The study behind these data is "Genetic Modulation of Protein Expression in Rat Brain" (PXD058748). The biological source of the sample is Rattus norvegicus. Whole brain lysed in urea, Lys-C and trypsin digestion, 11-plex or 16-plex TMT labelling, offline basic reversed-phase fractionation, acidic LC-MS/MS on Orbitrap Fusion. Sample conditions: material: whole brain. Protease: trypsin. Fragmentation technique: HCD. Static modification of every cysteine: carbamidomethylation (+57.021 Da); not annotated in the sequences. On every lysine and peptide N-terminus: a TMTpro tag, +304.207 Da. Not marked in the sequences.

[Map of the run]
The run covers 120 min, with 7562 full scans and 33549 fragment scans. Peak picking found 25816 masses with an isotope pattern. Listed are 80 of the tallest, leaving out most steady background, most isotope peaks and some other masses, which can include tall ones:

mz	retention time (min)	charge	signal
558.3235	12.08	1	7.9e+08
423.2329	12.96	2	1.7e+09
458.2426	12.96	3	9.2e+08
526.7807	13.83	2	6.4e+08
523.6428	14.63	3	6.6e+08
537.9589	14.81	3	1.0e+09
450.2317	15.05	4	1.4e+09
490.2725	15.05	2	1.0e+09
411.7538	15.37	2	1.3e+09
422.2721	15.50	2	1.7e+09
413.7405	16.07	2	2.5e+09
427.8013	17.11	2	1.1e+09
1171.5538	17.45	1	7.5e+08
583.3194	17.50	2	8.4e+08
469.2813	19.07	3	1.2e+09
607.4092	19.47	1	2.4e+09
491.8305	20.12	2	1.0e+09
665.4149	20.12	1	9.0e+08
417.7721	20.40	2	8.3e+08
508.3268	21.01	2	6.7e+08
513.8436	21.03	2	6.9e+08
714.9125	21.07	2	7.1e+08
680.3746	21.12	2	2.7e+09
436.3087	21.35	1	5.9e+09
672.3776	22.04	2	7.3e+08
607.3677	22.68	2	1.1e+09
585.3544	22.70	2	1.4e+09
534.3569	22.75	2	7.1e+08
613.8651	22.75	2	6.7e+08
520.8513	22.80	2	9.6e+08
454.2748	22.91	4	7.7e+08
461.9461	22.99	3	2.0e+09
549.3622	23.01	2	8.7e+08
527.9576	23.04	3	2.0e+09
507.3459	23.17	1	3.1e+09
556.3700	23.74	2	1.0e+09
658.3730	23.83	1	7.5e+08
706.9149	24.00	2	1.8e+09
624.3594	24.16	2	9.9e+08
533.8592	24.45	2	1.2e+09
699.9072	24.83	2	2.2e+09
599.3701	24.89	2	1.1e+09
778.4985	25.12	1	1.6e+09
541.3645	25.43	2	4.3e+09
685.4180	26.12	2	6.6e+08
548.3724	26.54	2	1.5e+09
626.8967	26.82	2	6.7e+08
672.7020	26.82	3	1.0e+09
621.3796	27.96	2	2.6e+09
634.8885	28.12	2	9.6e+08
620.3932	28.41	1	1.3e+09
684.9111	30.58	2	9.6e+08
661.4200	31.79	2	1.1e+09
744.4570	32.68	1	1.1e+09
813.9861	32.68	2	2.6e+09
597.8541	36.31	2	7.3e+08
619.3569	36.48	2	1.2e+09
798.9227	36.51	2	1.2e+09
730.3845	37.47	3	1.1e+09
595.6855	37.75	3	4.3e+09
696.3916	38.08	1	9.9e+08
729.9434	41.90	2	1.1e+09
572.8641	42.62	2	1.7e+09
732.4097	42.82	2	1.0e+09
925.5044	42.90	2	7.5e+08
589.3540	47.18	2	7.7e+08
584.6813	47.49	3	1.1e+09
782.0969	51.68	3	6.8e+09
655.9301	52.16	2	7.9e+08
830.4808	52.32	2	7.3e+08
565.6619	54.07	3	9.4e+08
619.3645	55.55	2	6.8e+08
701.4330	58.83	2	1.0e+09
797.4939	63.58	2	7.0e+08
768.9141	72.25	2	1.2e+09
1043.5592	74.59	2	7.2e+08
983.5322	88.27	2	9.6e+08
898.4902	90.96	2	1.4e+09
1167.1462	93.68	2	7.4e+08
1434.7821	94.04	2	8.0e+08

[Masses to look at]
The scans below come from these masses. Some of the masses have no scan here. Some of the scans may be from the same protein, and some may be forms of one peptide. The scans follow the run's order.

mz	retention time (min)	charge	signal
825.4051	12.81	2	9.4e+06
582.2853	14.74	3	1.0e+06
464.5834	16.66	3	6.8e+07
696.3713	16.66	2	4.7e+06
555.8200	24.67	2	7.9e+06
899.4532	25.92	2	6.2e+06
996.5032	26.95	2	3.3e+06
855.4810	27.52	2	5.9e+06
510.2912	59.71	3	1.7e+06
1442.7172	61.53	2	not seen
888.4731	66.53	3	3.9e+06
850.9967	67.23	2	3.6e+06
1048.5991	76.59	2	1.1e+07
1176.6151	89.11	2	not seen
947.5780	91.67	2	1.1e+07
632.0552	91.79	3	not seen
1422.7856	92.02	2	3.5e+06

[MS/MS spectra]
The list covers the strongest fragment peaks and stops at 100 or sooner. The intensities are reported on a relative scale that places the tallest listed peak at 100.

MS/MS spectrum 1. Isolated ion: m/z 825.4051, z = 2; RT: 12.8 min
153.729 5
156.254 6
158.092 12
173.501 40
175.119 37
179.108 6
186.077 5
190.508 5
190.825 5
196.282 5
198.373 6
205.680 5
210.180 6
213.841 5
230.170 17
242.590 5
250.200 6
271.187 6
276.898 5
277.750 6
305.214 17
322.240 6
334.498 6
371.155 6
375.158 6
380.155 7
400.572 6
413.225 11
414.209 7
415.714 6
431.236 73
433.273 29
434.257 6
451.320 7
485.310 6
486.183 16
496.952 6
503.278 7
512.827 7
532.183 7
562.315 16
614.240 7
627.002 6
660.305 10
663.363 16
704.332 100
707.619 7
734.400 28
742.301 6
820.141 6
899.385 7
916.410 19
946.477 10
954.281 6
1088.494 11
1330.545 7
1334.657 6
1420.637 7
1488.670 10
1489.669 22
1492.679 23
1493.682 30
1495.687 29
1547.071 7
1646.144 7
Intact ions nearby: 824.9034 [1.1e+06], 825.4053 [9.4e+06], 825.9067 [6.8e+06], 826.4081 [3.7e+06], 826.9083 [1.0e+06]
Rank 1: QETAPDTGDQQR (prob. 0.99)
Protein: Lipopolysaccharide-responsive and beige-like anchor protein (Lrba, A0A0G2JYR4)
Peaks accounted for: 158.092 [y1-17], 175.119 [y1], 305.214 [tag ion], 371.155 [internal PDTG], 413.225 [y3-18], 414.209 [y3-17], 431.236 [y3], 433.273 [b1], 486.183 [internal PDTGD], 562.315 [b2], 614.240 [internal PDTGDQ], 663.363 [b3], 704.332 [y6], 734.400 [b4], 899.385 [y8-17], 916.410 [y8], 946.477 [b6], 1088.494 [y10]

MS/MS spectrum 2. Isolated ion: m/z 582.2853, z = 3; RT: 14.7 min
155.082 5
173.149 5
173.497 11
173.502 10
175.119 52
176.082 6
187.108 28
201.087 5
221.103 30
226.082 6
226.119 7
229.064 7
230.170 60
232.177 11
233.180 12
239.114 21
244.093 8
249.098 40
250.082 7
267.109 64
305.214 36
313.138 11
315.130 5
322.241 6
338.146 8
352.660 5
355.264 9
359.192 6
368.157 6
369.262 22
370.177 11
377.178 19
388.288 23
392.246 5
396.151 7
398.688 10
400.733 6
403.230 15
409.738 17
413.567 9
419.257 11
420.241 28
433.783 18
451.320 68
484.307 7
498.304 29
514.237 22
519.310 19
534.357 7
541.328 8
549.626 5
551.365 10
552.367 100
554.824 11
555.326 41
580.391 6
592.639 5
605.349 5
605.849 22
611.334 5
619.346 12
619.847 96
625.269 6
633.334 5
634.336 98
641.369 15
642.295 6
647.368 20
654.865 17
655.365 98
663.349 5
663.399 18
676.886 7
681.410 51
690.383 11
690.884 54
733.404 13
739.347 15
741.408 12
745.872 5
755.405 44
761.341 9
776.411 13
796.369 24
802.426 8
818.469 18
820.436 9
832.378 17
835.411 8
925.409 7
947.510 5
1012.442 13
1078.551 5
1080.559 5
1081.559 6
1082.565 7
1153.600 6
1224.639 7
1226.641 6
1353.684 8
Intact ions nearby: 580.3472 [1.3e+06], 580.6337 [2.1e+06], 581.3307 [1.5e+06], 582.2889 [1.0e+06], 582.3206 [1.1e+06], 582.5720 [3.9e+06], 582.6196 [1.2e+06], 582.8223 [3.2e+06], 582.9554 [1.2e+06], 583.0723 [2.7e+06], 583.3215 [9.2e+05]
Rank 1: DVDVSEGPQHSDR (prob. 0.99)
Protein: Lipopolysaccharide-responsive and beige-like anchor protein (Lrba, A0A0G2JYR4)
Peaks accounted for: 175.119 [y1], 305.214 [tag ion], 313.138 [y5-17^2], 370.177 [y6^2], 377.178 [y3], 392.246 [a1], 398.688 [y7^2], 420.241 [b1], 514.237 [y4], 519.310 [b2], 625.269 [y5-17], 634.336 [b3], 642.295 [y5], 733.404 [b4], 739.347 [y6], 796.369 [y7], 802.426 [b5-18], 820.436 [b5], 925.409 [y8], 1012.442 [y9]

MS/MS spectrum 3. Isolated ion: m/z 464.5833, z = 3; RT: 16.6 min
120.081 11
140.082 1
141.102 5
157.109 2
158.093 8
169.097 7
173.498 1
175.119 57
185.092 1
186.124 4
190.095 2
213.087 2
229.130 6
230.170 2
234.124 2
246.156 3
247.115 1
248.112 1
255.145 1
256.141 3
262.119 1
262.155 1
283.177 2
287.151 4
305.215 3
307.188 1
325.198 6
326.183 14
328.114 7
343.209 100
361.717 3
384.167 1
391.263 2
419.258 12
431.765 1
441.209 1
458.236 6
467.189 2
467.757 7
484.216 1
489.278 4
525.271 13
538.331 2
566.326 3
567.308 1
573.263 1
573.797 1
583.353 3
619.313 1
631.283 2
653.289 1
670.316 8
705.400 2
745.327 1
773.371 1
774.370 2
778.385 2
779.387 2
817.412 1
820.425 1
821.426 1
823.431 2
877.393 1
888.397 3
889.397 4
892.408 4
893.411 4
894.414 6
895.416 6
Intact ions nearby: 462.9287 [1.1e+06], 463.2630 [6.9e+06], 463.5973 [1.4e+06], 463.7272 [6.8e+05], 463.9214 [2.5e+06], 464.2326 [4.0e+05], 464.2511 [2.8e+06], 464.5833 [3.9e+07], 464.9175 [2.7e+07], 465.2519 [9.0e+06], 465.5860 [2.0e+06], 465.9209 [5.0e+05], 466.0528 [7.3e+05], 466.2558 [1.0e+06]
Rank 1: NFRPDDPAR (prob. 0.99)
Protein: Dynamin-1 (Dnm1, P21575)
Peaks accounted for: 120.081 [F immonium], 141.102 [internal PA-28], 157.109 [y1-18], 158.093 [y1-17], 169.097 [internal PA], 175.119 [y1], 185.092 [internal PD-28], 213.087 [internal PD], 229.130 [y2-17], 246.156 [y2], 305.215 [tag ion], 325.198 [y3-18], 326.183 [y3-17], 328.114 [internal PDD], 343.209 [y3], 361.717 [b3^2], 391.263 [a1], 419.258 [b1], 441.209 [y4-17], 458.236 [y4], 467.757 [b5^2], 484.216 [internal RPDD], 525.271 [b6^2], 538.331 [a2], 566.326 [b2], 573.263 [y5], 573.797 [b7^2], 653.289 [y6-17], 670.316 [y6], 705.400 [b3-17]

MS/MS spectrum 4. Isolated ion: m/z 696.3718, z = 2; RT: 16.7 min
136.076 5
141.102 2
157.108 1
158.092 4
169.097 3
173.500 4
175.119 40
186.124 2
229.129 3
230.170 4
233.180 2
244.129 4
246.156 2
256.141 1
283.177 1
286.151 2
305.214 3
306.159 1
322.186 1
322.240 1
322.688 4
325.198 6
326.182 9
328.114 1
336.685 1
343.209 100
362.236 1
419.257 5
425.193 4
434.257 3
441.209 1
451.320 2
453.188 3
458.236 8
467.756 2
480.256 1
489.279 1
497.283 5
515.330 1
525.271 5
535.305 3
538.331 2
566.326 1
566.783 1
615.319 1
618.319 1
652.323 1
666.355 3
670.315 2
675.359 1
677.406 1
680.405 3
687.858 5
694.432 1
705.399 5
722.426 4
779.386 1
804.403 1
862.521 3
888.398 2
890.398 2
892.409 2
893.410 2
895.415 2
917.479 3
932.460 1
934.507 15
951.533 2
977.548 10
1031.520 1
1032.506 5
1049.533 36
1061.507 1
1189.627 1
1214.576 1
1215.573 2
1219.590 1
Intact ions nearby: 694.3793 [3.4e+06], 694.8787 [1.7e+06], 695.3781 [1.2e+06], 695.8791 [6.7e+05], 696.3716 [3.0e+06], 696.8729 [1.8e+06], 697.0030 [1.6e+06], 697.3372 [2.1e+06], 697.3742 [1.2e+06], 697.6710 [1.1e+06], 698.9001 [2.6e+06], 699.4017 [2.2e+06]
Same neutral mass as scan 3, in a different charge state and at about the same time. The peaks in common include that scan's b2, b5^2, b6^2, y1, y2, y3, y4 and y6.
Rank 1: NFRPDDPAR (prob. 0.99)
Protein: Dynamin-1 (Dnm1, P21575)
Peaks accounted for: 141.102 [internal PA-28], 157.108 [y1-18], 158.092 [y1-17], 169.097 [internal PA], 175.119 [y1], 229.129 [y2-17], 246.156 [y2], 305.214 [tag ion], 325.198 [y3-18], 326.182 [y3-17], 328.114 [internal PDD], 343.209 [y3], 419.257 [b1], 441.209 [y4-17], 458.236 [y4], 467.756 [b5^2], 525.271 [b6^2], 538.331 [a2], 566.326 [b2], 670.315 [y6], 687.858 [parent-17^2], 694.432 [a3], 705.399 [b3-17], 722.426 [b3], 917.479 [b5-17], 934.507 [b5], 1031.520 [b6-18], 1032.506 [b6-17], 1049.533 [b6]

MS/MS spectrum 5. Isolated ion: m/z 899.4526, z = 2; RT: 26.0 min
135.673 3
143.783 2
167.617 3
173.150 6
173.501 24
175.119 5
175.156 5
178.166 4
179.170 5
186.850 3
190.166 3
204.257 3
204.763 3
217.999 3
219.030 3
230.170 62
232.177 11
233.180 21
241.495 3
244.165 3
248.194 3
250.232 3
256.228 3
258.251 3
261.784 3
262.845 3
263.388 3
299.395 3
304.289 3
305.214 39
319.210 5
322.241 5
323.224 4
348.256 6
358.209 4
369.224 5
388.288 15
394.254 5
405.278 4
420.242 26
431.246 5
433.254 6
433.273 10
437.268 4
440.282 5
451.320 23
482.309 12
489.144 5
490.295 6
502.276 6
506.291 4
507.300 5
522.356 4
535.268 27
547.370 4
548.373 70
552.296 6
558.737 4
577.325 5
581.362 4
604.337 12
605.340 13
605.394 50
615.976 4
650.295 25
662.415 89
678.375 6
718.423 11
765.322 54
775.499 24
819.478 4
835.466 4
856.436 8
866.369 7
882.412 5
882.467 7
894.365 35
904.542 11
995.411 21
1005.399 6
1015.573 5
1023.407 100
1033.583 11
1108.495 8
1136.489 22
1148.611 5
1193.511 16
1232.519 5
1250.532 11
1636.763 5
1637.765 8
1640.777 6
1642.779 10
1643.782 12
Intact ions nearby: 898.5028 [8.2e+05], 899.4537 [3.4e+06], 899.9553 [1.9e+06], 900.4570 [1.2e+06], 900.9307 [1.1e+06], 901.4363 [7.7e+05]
Rank 1: DDDDEEIGGPK (prob. 0.99)
Protein: N(alpha)-acetyltransferase 15, NatA auxiliary subunit (Naa15, D3ZD89)
Peaks accounted for: 305.214 [tag ion], 420.242 [b1], 451.320 [y1], 489.144 [internal DDEE], 535.268 [b2], 548.373 [y2], 605.394 [y3], 650.295 [b3], 662.415 [y4], 765.322 [b4], 775.499 [y5], 866.369 [a5], 894.365 [b5], 904.542 [y6], 995.411 [a6], 1005.399 [b6-18], 1015.573 [y7-18], 1023.407 [b6], 1033.583 [y7], 1108.495 [a7], 1136.489 [b7], 1148.611 [y8], 1193.511 [b8], 1232.519 [b9-18], 1250.532 [b9]

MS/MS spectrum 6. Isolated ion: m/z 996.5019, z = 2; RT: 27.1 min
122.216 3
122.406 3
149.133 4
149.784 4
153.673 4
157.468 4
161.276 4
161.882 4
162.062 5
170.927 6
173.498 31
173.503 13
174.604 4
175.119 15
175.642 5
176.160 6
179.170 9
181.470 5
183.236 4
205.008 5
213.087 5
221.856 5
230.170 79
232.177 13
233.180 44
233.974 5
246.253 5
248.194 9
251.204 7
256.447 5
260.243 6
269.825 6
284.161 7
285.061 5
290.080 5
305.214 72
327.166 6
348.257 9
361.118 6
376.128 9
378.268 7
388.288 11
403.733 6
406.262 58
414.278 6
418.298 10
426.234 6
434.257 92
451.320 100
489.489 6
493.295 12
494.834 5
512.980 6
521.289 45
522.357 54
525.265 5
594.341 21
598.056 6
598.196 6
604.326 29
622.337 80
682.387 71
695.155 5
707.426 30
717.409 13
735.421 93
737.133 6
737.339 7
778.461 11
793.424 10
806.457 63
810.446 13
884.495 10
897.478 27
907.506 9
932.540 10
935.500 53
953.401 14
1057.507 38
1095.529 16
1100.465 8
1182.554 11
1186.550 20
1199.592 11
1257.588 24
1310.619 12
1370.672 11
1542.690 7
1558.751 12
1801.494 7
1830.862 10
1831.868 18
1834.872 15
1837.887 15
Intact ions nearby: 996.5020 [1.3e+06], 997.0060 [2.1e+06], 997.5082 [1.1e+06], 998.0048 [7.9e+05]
Rank 1: ESTLAECSQCAK (prob. 0.99)
Protein: Chloride channel CLIC-like protein 1 (Clcc1, Q9WU61)
Peaks accounted for: 290.080 [internal EC], 305.214 [tag ion], 361.118 [internal AEC], 376.128 [internal CSQ], 406.262 [a1], 434.257 [b1], 451.320 [y1], 493.295 [a2], 521.289 [b2], 522.357 [y2], 594.341 [a3], 604.326 [b3-18], 622.337 [b3], 682.387 [y3], 707.426 [a4], 717.409 [b4-18], 735.421 [b4], 778.461 [a5], 793.424 [y4-17], 806.457 [b5], 810.446 [y4], 897.478 [y5], 907.506 [a6], 935.500 [b6], 1057.507 [y6], 1095.529 [b7], 1182.554 [b8], 1186.550 [y7], 1257.588 [y8], 1310.619 [b9], 1370.672 [y9], 1558.751 [y11]

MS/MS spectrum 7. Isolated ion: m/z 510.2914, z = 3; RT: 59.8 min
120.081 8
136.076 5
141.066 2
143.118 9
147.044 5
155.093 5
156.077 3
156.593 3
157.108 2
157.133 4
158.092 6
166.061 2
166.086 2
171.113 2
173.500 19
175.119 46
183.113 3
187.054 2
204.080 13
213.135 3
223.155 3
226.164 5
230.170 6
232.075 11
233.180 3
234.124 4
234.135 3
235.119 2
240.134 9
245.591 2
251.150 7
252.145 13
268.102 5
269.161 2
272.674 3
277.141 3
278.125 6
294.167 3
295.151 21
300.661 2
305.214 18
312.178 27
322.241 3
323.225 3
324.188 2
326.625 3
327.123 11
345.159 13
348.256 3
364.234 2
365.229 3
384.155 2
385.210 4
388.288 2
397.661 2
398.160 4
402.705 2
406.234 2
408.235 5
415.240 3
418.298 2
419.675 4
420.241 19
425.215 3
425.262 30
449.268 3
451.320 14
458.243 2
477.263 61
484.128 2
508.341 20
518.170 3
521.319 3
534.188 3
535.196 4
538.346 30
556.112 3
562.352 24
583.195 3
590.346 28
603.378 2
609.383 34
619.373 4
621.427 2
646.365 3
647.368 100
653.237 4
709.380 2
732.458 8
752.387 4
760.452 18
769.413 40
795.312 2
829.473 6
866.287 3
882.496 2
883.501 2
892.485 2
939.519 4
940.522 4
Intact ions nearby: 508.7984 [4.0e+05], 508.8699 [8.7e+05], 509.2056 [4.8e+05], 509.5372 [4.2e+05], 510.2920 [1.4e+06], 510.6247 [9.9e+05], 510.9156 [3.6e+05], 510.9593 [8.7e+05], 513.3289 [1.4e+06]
Rank 1: DGLGLCALIHR (prob. 0.99)
Protein: Actinin alpha 2 (Actn2, A0A8I6ARF4)
Peaks accounted for: 143.118 [internal GL-28], 156.593 [y2^2], 157.108 [y1-18], 158.092 [y1-17], 171.113 [internal GL], 175.119 [y1], 204.080 [internal CA-28], 213.135 [y3^2], 223.155 [internal IH-28], 232.075 [internal CA], 251.150 [internal IH], 294.167 [y2-18], 295.151 [y2-17], 305.214 [tag ion], 312.178 [y2], 345.159 [internal LCA], 364.234 [internal LIH], 385.210 [y6^2], 408.235 [y3-17], 420.241 [b1], 425.262 [y3], 449.268 [a2], 458.243 [internal LCAL], 477.263 [b2], 521.319 [y4-17], 538.346 [y4], 562.352 [a3], 590.346 [b3], 609.383 [y5], 619.373 [a4], 647.368 [b4], 732.458 [a5], 752.387 [y6-17], 760.452 [b5], 769.413 [y6], 882.496 [y7], 883.501 [y7 iso1], 939.519 [y8], 940.522 [y8 iso1]

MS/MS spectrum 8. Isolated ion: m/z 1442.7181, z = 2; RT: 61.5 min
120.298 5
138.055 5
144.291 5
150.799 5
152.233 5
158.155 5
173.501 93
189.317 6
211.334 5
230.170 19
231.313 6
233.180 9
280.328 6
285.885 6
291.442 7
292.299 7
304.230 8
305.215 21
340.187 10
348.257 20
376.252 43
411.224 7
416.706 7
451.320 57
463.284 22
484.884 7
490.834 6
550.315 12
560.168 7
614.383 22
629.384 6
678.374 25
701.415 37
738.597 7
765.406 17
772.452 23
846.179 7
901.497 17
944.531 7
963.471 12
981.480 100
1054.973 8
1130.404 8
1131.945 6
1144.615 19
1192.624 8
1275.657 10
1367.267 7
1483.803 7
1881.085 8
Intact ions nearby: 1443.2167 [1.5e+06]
Rank 1: ASSQSTDPLEAM[+15.9949]AMGSVEASYK (prob. 0.95)
Protein: Pyruvate kinase PKM (Pkm, P11980)
Peaks accounted for: 305.215 [tag ion], 340.187 [internal PLE], 348.257 [a1], 376.252 [b1], 411.224 [internal PLEA], 451.320 [y1], 463.284 [b2], 550.315 [b3], 614.383 [y2], 678.374 [b4], 701.415 [y3], 765.406 [b5], 772.452 [y4], 901.497 [y5], 963.471 [b7-18], 981.480 [b7], 1144.615 [y8], 1275.657 [y9]

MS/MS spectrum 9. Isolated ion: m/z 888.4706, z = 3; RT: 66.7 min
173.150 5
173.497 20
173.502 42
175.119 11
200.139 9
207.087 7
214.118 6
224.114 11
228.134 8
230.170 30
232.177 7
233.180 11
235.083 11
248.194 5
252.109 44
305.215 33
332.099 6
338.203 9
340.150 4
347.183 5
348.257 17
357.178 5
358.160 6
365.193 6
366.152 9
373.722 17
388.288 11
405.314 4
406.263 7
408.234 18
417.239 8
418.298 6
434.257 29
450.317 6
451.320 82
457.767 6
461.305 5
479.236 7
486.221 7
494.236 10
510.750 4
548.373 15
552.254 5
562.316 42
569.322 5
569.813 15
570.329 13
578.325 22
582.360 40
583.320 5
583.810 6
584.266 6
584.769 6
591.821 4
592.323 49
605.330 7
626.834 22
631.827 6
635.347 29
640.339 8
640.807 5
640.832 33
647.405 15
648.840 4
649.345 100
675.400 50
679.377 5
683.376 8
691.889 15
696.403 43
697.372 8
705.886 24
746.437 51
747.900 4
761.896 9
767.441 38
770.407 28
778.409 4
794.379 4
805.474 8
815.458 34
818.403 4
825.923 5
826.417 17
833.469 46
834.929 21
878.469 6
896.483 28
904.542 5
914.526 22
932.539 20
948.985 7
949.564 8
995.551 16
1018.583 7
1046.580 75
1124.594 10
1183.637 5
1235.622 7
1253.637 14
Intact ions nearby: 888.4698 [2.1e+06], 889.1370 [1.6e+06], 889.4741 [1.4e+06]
Rank 1: EQLASVNHNIEEVEANMK (prob. 0.99)
Protein: Coiled-coil domain-containing protein 22 (Ccdc22, P86182)
Peaks accounted for: 200.139 [internal NI-28], 214.118 [internal VN], 224.114 [internal NH-28], 228.134 [internal NI], 252.109 [internal NH], 305.215 [tag ion], 340.150 [internal EEV-18], 357.178 [internal NIE], 358.160 [internal EEV], 365.193 [internal HNI], 366.152 [internal NHN], 406.263 [a1], 434.257 [b1], 451.320 [y1], 479.236 [internal NHNI], 486.221 [internal NIEE], 494.236 [internal HNIE], 562.316 [b2], 582.360 [y2], 583.320 [b8-18^2], 583.810 [b8-17^2], 592.323 [b8^2], 640.339 [b9-18^2], 640.832 [b9-17^2], 647.405 [a3], 649.345 [b9^2], 675.400 [b3], 679.377 [y3-17], 696.403 [y3], 697.372 [b10-17^2], 705.886 [b10^2], 746.437 [b4], 761.896 [b11-17^2], 767.441 [y4], 770.407 [b11^2], 805.474 [a5], 815.458 [b5-18], 825.923 [b12-18^2], 826.417 [b12-17^2], 833.469 [b5], 834.929 [b12^2], 878.469 [y5-18], 896.483 [y5], 904.542 [a6], 914.526 [b6-18], 932.539 [b6], 948.985 [b14^2], 995.551 [y6], 1018.583 [a7], 1046.580 [b7], 1124.594 [y7], 1183.637 [b8], 1235.622 [y8-18], 1253.637 [y8]

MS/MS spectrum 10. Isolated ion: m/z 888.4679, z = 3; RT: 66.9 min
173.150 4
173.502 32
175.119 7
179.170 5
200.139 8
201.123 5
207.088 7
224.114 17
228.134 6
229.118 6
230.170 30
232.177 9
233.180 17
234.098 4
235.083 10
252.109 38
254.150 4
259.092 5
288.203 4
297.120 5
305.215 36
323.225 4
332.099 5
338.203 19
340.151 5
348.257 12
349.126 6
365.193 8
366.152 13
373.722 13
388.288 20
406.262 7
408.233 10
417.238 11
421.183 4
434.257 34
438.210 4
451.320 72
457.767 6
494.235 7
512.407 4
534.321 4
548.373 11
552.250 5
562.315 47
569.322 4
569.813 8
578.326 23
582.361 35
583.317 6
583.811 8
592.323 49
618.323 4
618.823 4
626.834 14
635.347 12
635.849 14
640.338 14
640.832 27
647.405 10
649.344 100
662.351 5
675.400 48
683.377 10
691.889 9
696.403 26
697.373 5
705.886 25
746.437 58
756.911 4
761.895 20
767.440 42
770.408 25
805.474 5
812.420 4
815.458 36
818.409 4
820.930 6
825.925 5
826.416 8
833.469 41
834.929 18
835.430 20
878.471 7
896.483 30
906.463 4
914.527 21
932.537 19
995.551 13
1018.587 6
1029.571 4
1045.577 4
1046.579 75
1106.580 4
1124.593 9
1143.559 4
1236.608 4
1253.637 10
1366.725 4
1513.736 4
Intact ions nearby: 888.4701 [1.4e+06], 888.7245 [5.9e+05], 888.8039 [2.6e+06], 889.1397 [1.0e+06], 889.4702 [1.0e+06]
The same precursor as scan 9 and at about the same time. Shared peaks include scan 9's y1, y2, y3, y4, y5, y6, y7 and y8.
Rank 1: EQLASVNHNIEEVEANMK (prob. 0.99)
Protein: Coiled-coil domain-containing protein 22 (Ccdc22, P86182)
Peaks accounted for: 200.139 [internal NI-28], 201.123 [internal EV-28], 224.114 [internal NH-28], 228.134 [internal NI], 229.118 [internal EV], 252.109 [internal NH], 259.092 [internal EE], 305.215 [tag ion], 365.193 [internal HNI], 366.152 [internal NHN], 406.262 [a1], 434.257 [b1], 438.210 [internal SVNH], 451.320 [y1], 494.235 [internal HNIE], 534.321 [a2], 562.315 [b2], 582.361 [y2], 583.317 [b8-18^2], 583.811 [b8-17^2], 592.323 [b8^2], 640.338 [b9-18^2], 640.832 [b9-17^2], 647.405 [a3], 649.344 [b9^2], 675.400 [b3], 696.403 [y3], 697.373 [b10-17^2], 705.886 [b10^2], 746.437 [b4], 761.895 [b11-17^2], 767.440 [y4], 770.408 [b11^2], 805.474 [a5], 815.458 [b5-18], 825.925 [b12-18^2], 826.416 [b12-17^2], 833.469 [b5], 834.929 [b12^2], 835.430 [b12^2 iso1], 878.471 [y5-18], 896.483 [y5], 914.527 [b6-18], 932.537 [b6], 995.551 [y6], 1018.587 [a7], 1046.579 [b7], 1106.580 [y7-18], 1124.593 [y7], 1236.608 [y8-17], 1253.637 [y8], 1366.725 [y9]

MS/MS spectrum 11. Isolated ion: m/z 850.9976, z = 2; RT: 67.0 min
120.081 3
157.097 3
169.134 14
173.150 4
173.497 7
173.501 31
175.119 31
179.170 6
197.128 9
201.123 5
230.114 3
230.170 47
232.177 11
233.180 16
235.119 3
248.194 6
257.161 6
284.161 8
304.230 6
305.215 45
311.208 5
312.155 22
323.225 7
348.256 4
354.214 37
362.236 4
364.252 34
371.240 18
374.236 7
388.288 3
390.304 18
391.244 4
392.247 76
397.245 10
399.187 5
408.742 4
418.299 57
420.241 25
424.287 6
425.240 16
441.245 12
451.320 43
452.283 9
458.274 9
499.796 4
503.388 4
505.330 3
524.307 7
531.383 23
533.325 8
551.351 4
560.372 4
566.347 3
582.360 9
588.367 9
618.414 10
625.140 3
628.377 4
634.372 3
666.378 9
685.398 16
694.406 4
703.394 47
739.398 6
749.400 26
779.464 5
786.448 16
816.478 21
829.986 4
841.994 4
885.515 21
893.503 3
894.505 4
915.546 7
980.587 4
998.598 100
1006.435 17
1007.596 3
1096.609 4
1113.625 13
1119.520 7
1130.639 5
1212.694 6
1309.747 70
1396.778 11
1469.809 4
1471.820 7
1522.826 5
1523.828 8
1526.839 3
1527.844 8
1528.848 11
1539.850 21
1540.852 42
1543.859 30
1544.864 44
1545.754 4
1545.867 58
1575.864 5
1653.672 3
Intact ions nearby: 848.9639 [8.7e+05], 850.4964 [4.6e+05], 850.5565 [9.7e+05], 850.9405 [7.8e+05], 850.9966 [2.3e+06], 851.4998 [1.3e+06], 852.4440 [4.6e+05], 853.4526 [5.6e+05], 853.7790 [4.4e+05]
Rank 1: SPVDIVTGGISPVR (prob. 0.99)
Protein: Lipopolysaccharide-responsive and beige-like anchor protein (Lrba, A0A0G2JYR4)
Peaks accounted for: 175.119 [y1], 257.161 [y2-17], 284.161 [internal SPV], 305.215 [tag ion], 312.155 [internal PVD], 354.214 [y3-17], 364.252 [a1], 371.240 [y3], 392.247 [b1], 397.245 [internal ISPV], 425.240 [internal PVDI], 441.245 [y4-17], 458.274 [y4], 524.307 [internal PVDIV], 560.372 [a3], 588.367 [b3], 628.377 [y6], 685.398 [y7], 703.394 [b4], 786.448 [y8], 816.478 [b5], 841.994 [parent-18^2], 885.515 [y9], 915.546 [b6], 980.587 [y10-18], 998.598 [y10], 1096.609 [y11-17], 1113.625 [y11], 1130.639 [b9], 1212.694 [y12], 1309.747 [y13]

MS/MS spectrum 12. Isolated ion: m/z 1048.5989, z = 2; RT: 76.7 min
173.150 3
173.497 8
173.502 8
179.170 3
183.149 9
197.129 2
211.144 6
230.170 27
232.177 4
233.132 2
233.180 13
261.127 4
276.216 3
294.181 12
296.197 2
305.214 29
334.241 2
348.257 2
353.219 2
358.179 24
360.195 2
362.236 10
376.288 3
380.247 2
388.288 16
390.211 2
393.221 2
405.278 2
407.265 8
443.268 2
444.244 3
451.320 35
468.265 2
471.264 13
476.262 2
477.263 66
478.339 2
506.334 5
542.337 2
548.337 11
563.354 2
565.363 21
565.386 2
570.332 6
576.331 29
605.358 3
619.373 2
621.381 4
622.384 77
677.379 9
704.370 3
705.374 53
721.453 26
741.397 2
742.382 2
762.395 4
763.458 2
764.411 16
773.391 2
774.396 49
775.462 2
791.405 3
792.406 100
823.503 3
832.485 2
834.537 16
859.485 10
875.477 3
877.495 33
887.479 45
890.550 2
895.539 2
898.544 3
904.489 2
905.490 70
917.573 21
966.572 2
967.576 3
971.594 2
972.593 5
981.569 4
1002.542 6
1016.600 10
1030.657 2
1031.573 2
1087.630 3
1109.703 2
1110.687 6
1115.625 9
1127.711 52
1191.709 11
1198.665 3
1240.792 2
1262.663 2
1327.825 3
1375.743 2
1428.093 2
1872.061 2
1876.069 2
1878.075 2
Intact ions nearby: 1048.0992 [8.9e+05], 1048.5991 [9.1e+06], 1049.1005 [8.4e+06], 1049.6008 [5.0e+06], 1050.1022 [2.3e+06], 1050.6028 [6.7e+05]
Rank 1: GDVESIPIM[+15.9949]LVGNK (prob. 0.99)
Protein: DIRAS family GTPase 2 (Diras2, A0A8I5ZKR8)
Peaks accounted for: 183.149 [internal IP-28], 211.144 [internal IP], 233.132 [internal IM[+15.9949]-28], 261.127 [internal IM[+15.9949]], 305.214 [tag ion], 334.241 [a1], 358.179 [internal PIM[+15.9949]], 360.195 [internal M[+15.9949]LV], 362.236 [b1], 451.320 [y1], 471.264 [internal IPIM[+15.9949]], 477.263 [b2], 548.337 [a3], 565.363 [y2], 570.332 [internal PIM[+15.9949]LV], 576.331 [b3], 605.358 [y3-17], 622.384 [y3], 677.379 [a4], 705.374 [b4], 721.453 [y4], 764.411 [a5], 774.396 [b5-18], 792.406 [b5], 834.537 [y5], 877.495 [a6], 887.479 [b6-18], 905.490 [b6], 917.573 [y6-64], 981.569 [y6], 1002.542 [b7], 1016.600 [parent-64^2], 1030.657 [y7-64], 1087.630 [a8], 1115.625 [b8], 1127.711 [y8-64], 1191.709 [y8], 1198.665 [b9-64], 1240.792 [y9-64], 1262.663 [b9], 1327.825 [y10-64], 1375.743 [b10]

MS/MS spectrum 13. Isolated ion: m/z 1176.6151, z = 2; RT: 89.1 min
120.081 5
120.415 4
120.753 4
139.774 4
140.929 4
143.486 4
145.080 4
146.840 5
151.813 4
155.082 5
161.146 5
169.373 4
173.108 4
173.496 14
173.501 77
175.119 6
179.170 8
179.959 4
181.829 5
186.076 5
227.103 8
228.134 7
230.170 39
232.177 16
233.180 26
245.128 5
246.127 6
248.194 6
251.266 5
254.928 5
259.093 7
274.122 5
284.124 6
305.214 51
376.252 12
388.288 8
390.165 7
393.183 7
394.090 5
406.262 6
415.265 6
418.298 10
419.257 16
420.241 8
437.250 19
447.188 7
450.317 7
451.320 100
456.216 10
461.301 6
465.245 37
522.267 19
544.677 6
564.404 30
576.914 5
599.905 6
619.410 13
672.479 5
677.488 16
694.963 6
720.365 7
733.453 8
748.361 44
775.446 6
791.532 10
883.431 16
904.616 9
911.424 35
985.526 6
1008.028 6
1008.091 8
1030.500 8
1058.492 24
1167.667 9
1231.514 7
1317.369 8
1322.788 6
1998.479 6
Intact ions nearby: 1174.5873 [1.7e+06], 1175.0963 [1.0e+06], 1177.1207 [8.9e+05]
Rank 1: CGPEYFTECLNLIK (prob. 0.99)
Protein: Elongator complex protein 1 (Elp1, Q8VHU4)
Peaks accounted for: 120.081 [F immonium], 284.124 [internal GPE], 305.214 [tag ion], 390.165 [internal PEY], 437.250 [a1], 447.188 [internal GPEY], 451.320 [y1], 465.245 [b1], 522.267 [b2], 564.404 [y2], 677.488 [y3], 720.365 [a4], 748.361 [b4], 791.532 [y4], 883.431 [a5], 904.616 [y5], 911.424 [b5], 1030.500 [a6], 1058.492 [b6]

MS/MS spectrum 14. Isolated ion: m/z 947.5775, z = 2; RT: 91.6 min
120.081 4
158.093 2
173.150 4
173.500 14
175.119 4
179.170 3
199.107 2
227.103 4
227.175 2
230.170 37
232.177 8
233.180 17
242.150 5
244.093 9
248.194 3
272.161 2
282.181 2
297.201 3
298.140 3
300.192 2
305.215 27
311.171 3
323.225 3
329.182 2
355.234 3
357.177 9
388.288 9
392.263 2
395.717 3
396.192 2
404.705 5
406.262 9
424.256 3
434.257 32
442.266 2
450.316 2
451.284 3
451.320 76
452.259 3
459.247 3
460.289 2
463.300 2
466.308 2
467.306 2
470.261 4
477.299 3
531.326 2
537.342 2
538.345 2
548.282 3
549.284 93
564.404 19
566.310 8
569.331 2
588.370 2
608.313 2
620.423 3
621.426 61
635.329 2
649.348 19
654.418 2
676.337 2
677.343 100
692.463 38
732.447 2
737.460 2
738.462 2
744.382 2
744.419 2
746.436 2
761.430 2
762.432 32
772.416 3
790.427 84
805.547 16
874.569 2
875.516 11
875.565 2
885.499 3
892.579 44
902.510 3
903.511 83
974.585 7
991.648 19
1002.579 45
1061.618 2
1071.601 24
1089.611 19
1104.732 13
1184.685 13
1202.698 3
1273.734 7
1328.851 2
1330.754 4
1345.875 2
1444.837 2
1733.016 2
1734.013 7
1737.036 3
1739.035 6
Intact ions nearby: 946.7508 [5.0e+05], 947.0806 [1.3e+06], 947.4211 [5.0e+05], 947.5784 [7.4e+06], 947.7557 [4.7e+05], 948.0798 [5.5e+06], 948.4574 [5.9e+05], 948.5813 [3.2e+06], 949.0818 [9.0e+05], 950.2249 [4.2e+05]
Rank 1: EDQILVSLAGLK (prob. 0.99)
Protein: TBC1 domain family member 5 (Tbc1d5, A0A0G2K712)
Peaks accounted for: 227.175 [internal IL], 242.150 [internal QI], 244.093 [internal DQ], 272.161 [internal SLA], 282.181 [internal LVS-18], 300.192 [internal LVS], 305.215 [tag ion], 329.182 [internal SLAG], 355.234 [internal QIL], 357.177 [internal DQI], 406.262 [a1], 434.257 [b1], 451.320 [y1], 470.261 [internal DQIL], 549.284 [b2], 564.404 [y2], 621.426 [y3], 649.348 [a3], 677.343 [b3], 692.463 [y4], 762.432 [a4], 772.416 [b4-18], 790.427 [b4], 805.547 [y5], 874.569 [y6-18], 875.516 [a5], 885.499 [b5-18], 892.579 [y6], 903.511 [b5], 974.585 [a6], 991.648 [y7], 1002.579 [b6], 1061.618 [a7], 1071.601 [b7-18], 1089.611 [b7], 1104.732 [y8], 1184.685 [b8-18], 1202.698 [b8], 1273.734 [b9], 1328.851 [y10-17], 1330.754 [b10], 1345.875 [y10]

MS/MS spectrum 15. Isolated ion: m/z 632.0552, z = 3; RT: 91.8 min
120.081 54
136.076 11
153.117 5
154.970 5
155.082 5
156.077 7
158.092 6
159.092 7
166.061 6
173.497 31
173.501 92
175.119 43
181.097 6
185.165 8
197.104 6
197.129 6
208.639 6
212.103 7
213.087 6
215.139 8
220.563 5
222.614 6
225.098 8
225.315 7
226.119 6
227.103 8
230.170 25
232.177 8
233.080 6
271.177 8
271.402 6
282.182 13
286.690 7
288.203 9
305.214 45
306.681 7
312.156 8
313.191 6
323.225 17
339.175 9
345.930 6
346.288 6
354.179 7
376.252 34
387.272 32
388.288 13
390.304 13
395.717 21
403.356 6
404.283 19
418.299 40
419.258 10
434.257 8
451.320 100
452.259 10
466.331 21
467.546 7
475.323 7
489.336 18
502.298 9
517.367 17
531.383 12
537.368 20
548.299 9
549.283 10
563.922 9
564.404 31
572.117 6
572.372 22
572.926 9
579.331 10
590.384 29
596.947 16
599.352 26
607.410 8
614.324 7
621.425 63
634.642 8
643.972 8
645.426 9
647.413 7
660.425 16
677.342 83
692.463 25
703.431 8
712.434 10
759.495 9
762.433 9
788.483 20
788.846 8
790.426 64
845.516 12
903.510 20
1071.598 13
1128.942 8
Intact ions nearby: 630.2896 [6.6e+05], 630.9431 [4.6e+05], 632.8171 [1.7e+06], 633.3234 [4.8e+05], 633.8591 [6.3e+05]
Same neutral mass as scan 14, at another charge and at about the same time. Shared peaks include that scan's b2, b3, b4, b5, y1, y2, y3 and y4.
Rank 1: EDQILVSLAGLK (prob. 0.99)
Protein: TBC1 domain family member 5 (Tbc1d5, A0A0G2K712)
Peaks accounted for: 305.214 [tag ion], 434.257 [b1], 451.320 [y1], 549.283 [b2], 564.404 [y2], 621.425 [y3], 677.342 [b3], 692.463 [y4], 762.433 [a4], 790.426 [b4], 903.510 [b5], 1071.598 [b7-18]

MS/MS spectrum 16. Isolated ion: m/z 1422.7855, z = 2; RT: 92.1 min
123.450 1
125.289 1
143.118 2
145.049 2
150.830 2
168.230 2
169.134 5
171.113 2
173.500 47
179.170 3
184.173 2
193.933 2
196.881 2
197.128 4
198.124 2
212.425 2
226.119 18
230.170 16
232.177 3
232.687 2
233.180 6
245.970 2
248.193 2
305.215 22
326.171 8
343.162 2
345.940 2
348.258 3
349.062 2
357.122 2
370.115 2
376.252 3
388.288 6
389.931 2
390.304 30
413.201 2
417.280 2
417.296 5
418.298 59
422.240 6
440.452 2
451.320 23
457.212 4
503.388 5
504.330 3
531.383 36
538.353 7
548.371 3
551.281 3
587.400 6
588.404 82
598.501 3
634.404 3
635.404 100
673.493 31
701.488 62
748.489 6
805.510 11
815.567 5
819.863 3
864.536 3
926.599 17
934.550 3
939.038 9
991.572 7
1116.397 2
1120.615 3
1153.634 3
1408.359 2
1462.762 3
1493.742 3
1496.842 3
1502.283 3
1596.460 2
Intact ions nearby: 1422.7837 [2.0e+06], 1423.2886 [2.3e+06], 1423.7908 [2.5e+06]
Rank 1: LLGLPQPVEMGGLDEGEGLPSK (prob. 0.99)
Protein: protein-tyrosine-phosphatase (Ptpn5, A0A0G2QC31)
Peaks accounted for: 143.118 [internal LG-28], 169.134 [internal PV-28], 171.113 [internal LG], 197.128 [internal PV], 198.124 [internal PQ-28], 226.119 [internal PQ], 305.215 [tag ion], 326.171 [internal PVE], 343.162 [internal GGLD], 390.304 [a1], 418.298 [b1], 422.240 [internal PQPV], 451.320 [y1], 457.212 [internal PVEM], 503.388 [a2], 531.383 [b2], 538.353 [y2], 551.281 [internal PQPVE], 588.404 [b3], 635.404 [y3], 673.493 [a4], 701.488 [b4], 748.489 [y4], 805.510 [y5], 926.599 [b6], 934.550 [y6], 991.572 [y7], 1120.615 [y8], 1462.762 [y12], 1496.842 [b12]

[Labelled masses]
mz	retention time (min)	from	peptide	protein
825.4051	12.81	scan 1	QETAPDTGDQQR	Lrba
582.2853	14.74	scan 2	DVDVSEGPQHSDR	Lrba
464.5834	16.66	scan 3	NFRPDDPAR	Dnm1
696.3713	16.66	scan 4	NFRPDDPAR	Dnm1
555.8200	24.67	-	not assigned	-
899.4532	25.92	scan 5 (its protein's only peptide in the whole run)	DDDDEEIGGPK	Naa15 (rests on one peptide)
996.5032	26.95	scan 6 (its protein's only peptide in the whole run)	ESTLAECSQCAK	Clcc1 (rests on one peptide)
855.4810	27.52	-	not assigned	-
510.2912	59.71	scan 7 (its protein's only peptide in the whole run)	DGLGLCALIHR	Actn2 (rests on one peptide)
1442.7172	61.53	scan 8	ASSQSTDPLEAM[+15.9949]AMGSVEASYK	Pkm
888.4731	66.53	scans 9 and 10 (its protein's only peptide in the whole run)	EQLASVNHNIEEVEANMK	Ccdc22 (rests on one peptide)
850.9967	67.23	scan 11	SPVDIVTGGISPVR	Lrba
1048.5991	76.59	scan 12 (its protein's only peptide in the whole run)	GDVESIPIM[+15.9949]LVGNK	Diras2 (rests on one peptide)
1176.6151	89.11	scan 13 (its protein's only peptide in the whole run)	CGPEYFTECLNLIK	Elp1 (rests on one peptide)
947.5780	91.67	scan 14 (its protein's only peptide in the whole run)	EDQILVSLAGLK	Tbc1d5 (rests on one peptide)
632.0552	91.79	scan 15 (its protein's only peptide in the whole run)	EDQILVSLAGLK	Tbc1d5 (rests on one peptide)
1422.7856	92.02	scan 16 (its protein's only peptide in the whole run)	LLGLPQPVEMGGLDEGEGLPSK	Ptpn5 (rests on one peptide)

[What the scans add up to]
- Scans 1, 2 and 11: 3 peptides of Lipopolysaccharide-responsive and beige-like anchor protein (Lrba, A0A0G2JYR4). These scans cover residues 964-976, 1306-1317 and 1511-1524 of its 2883 residues.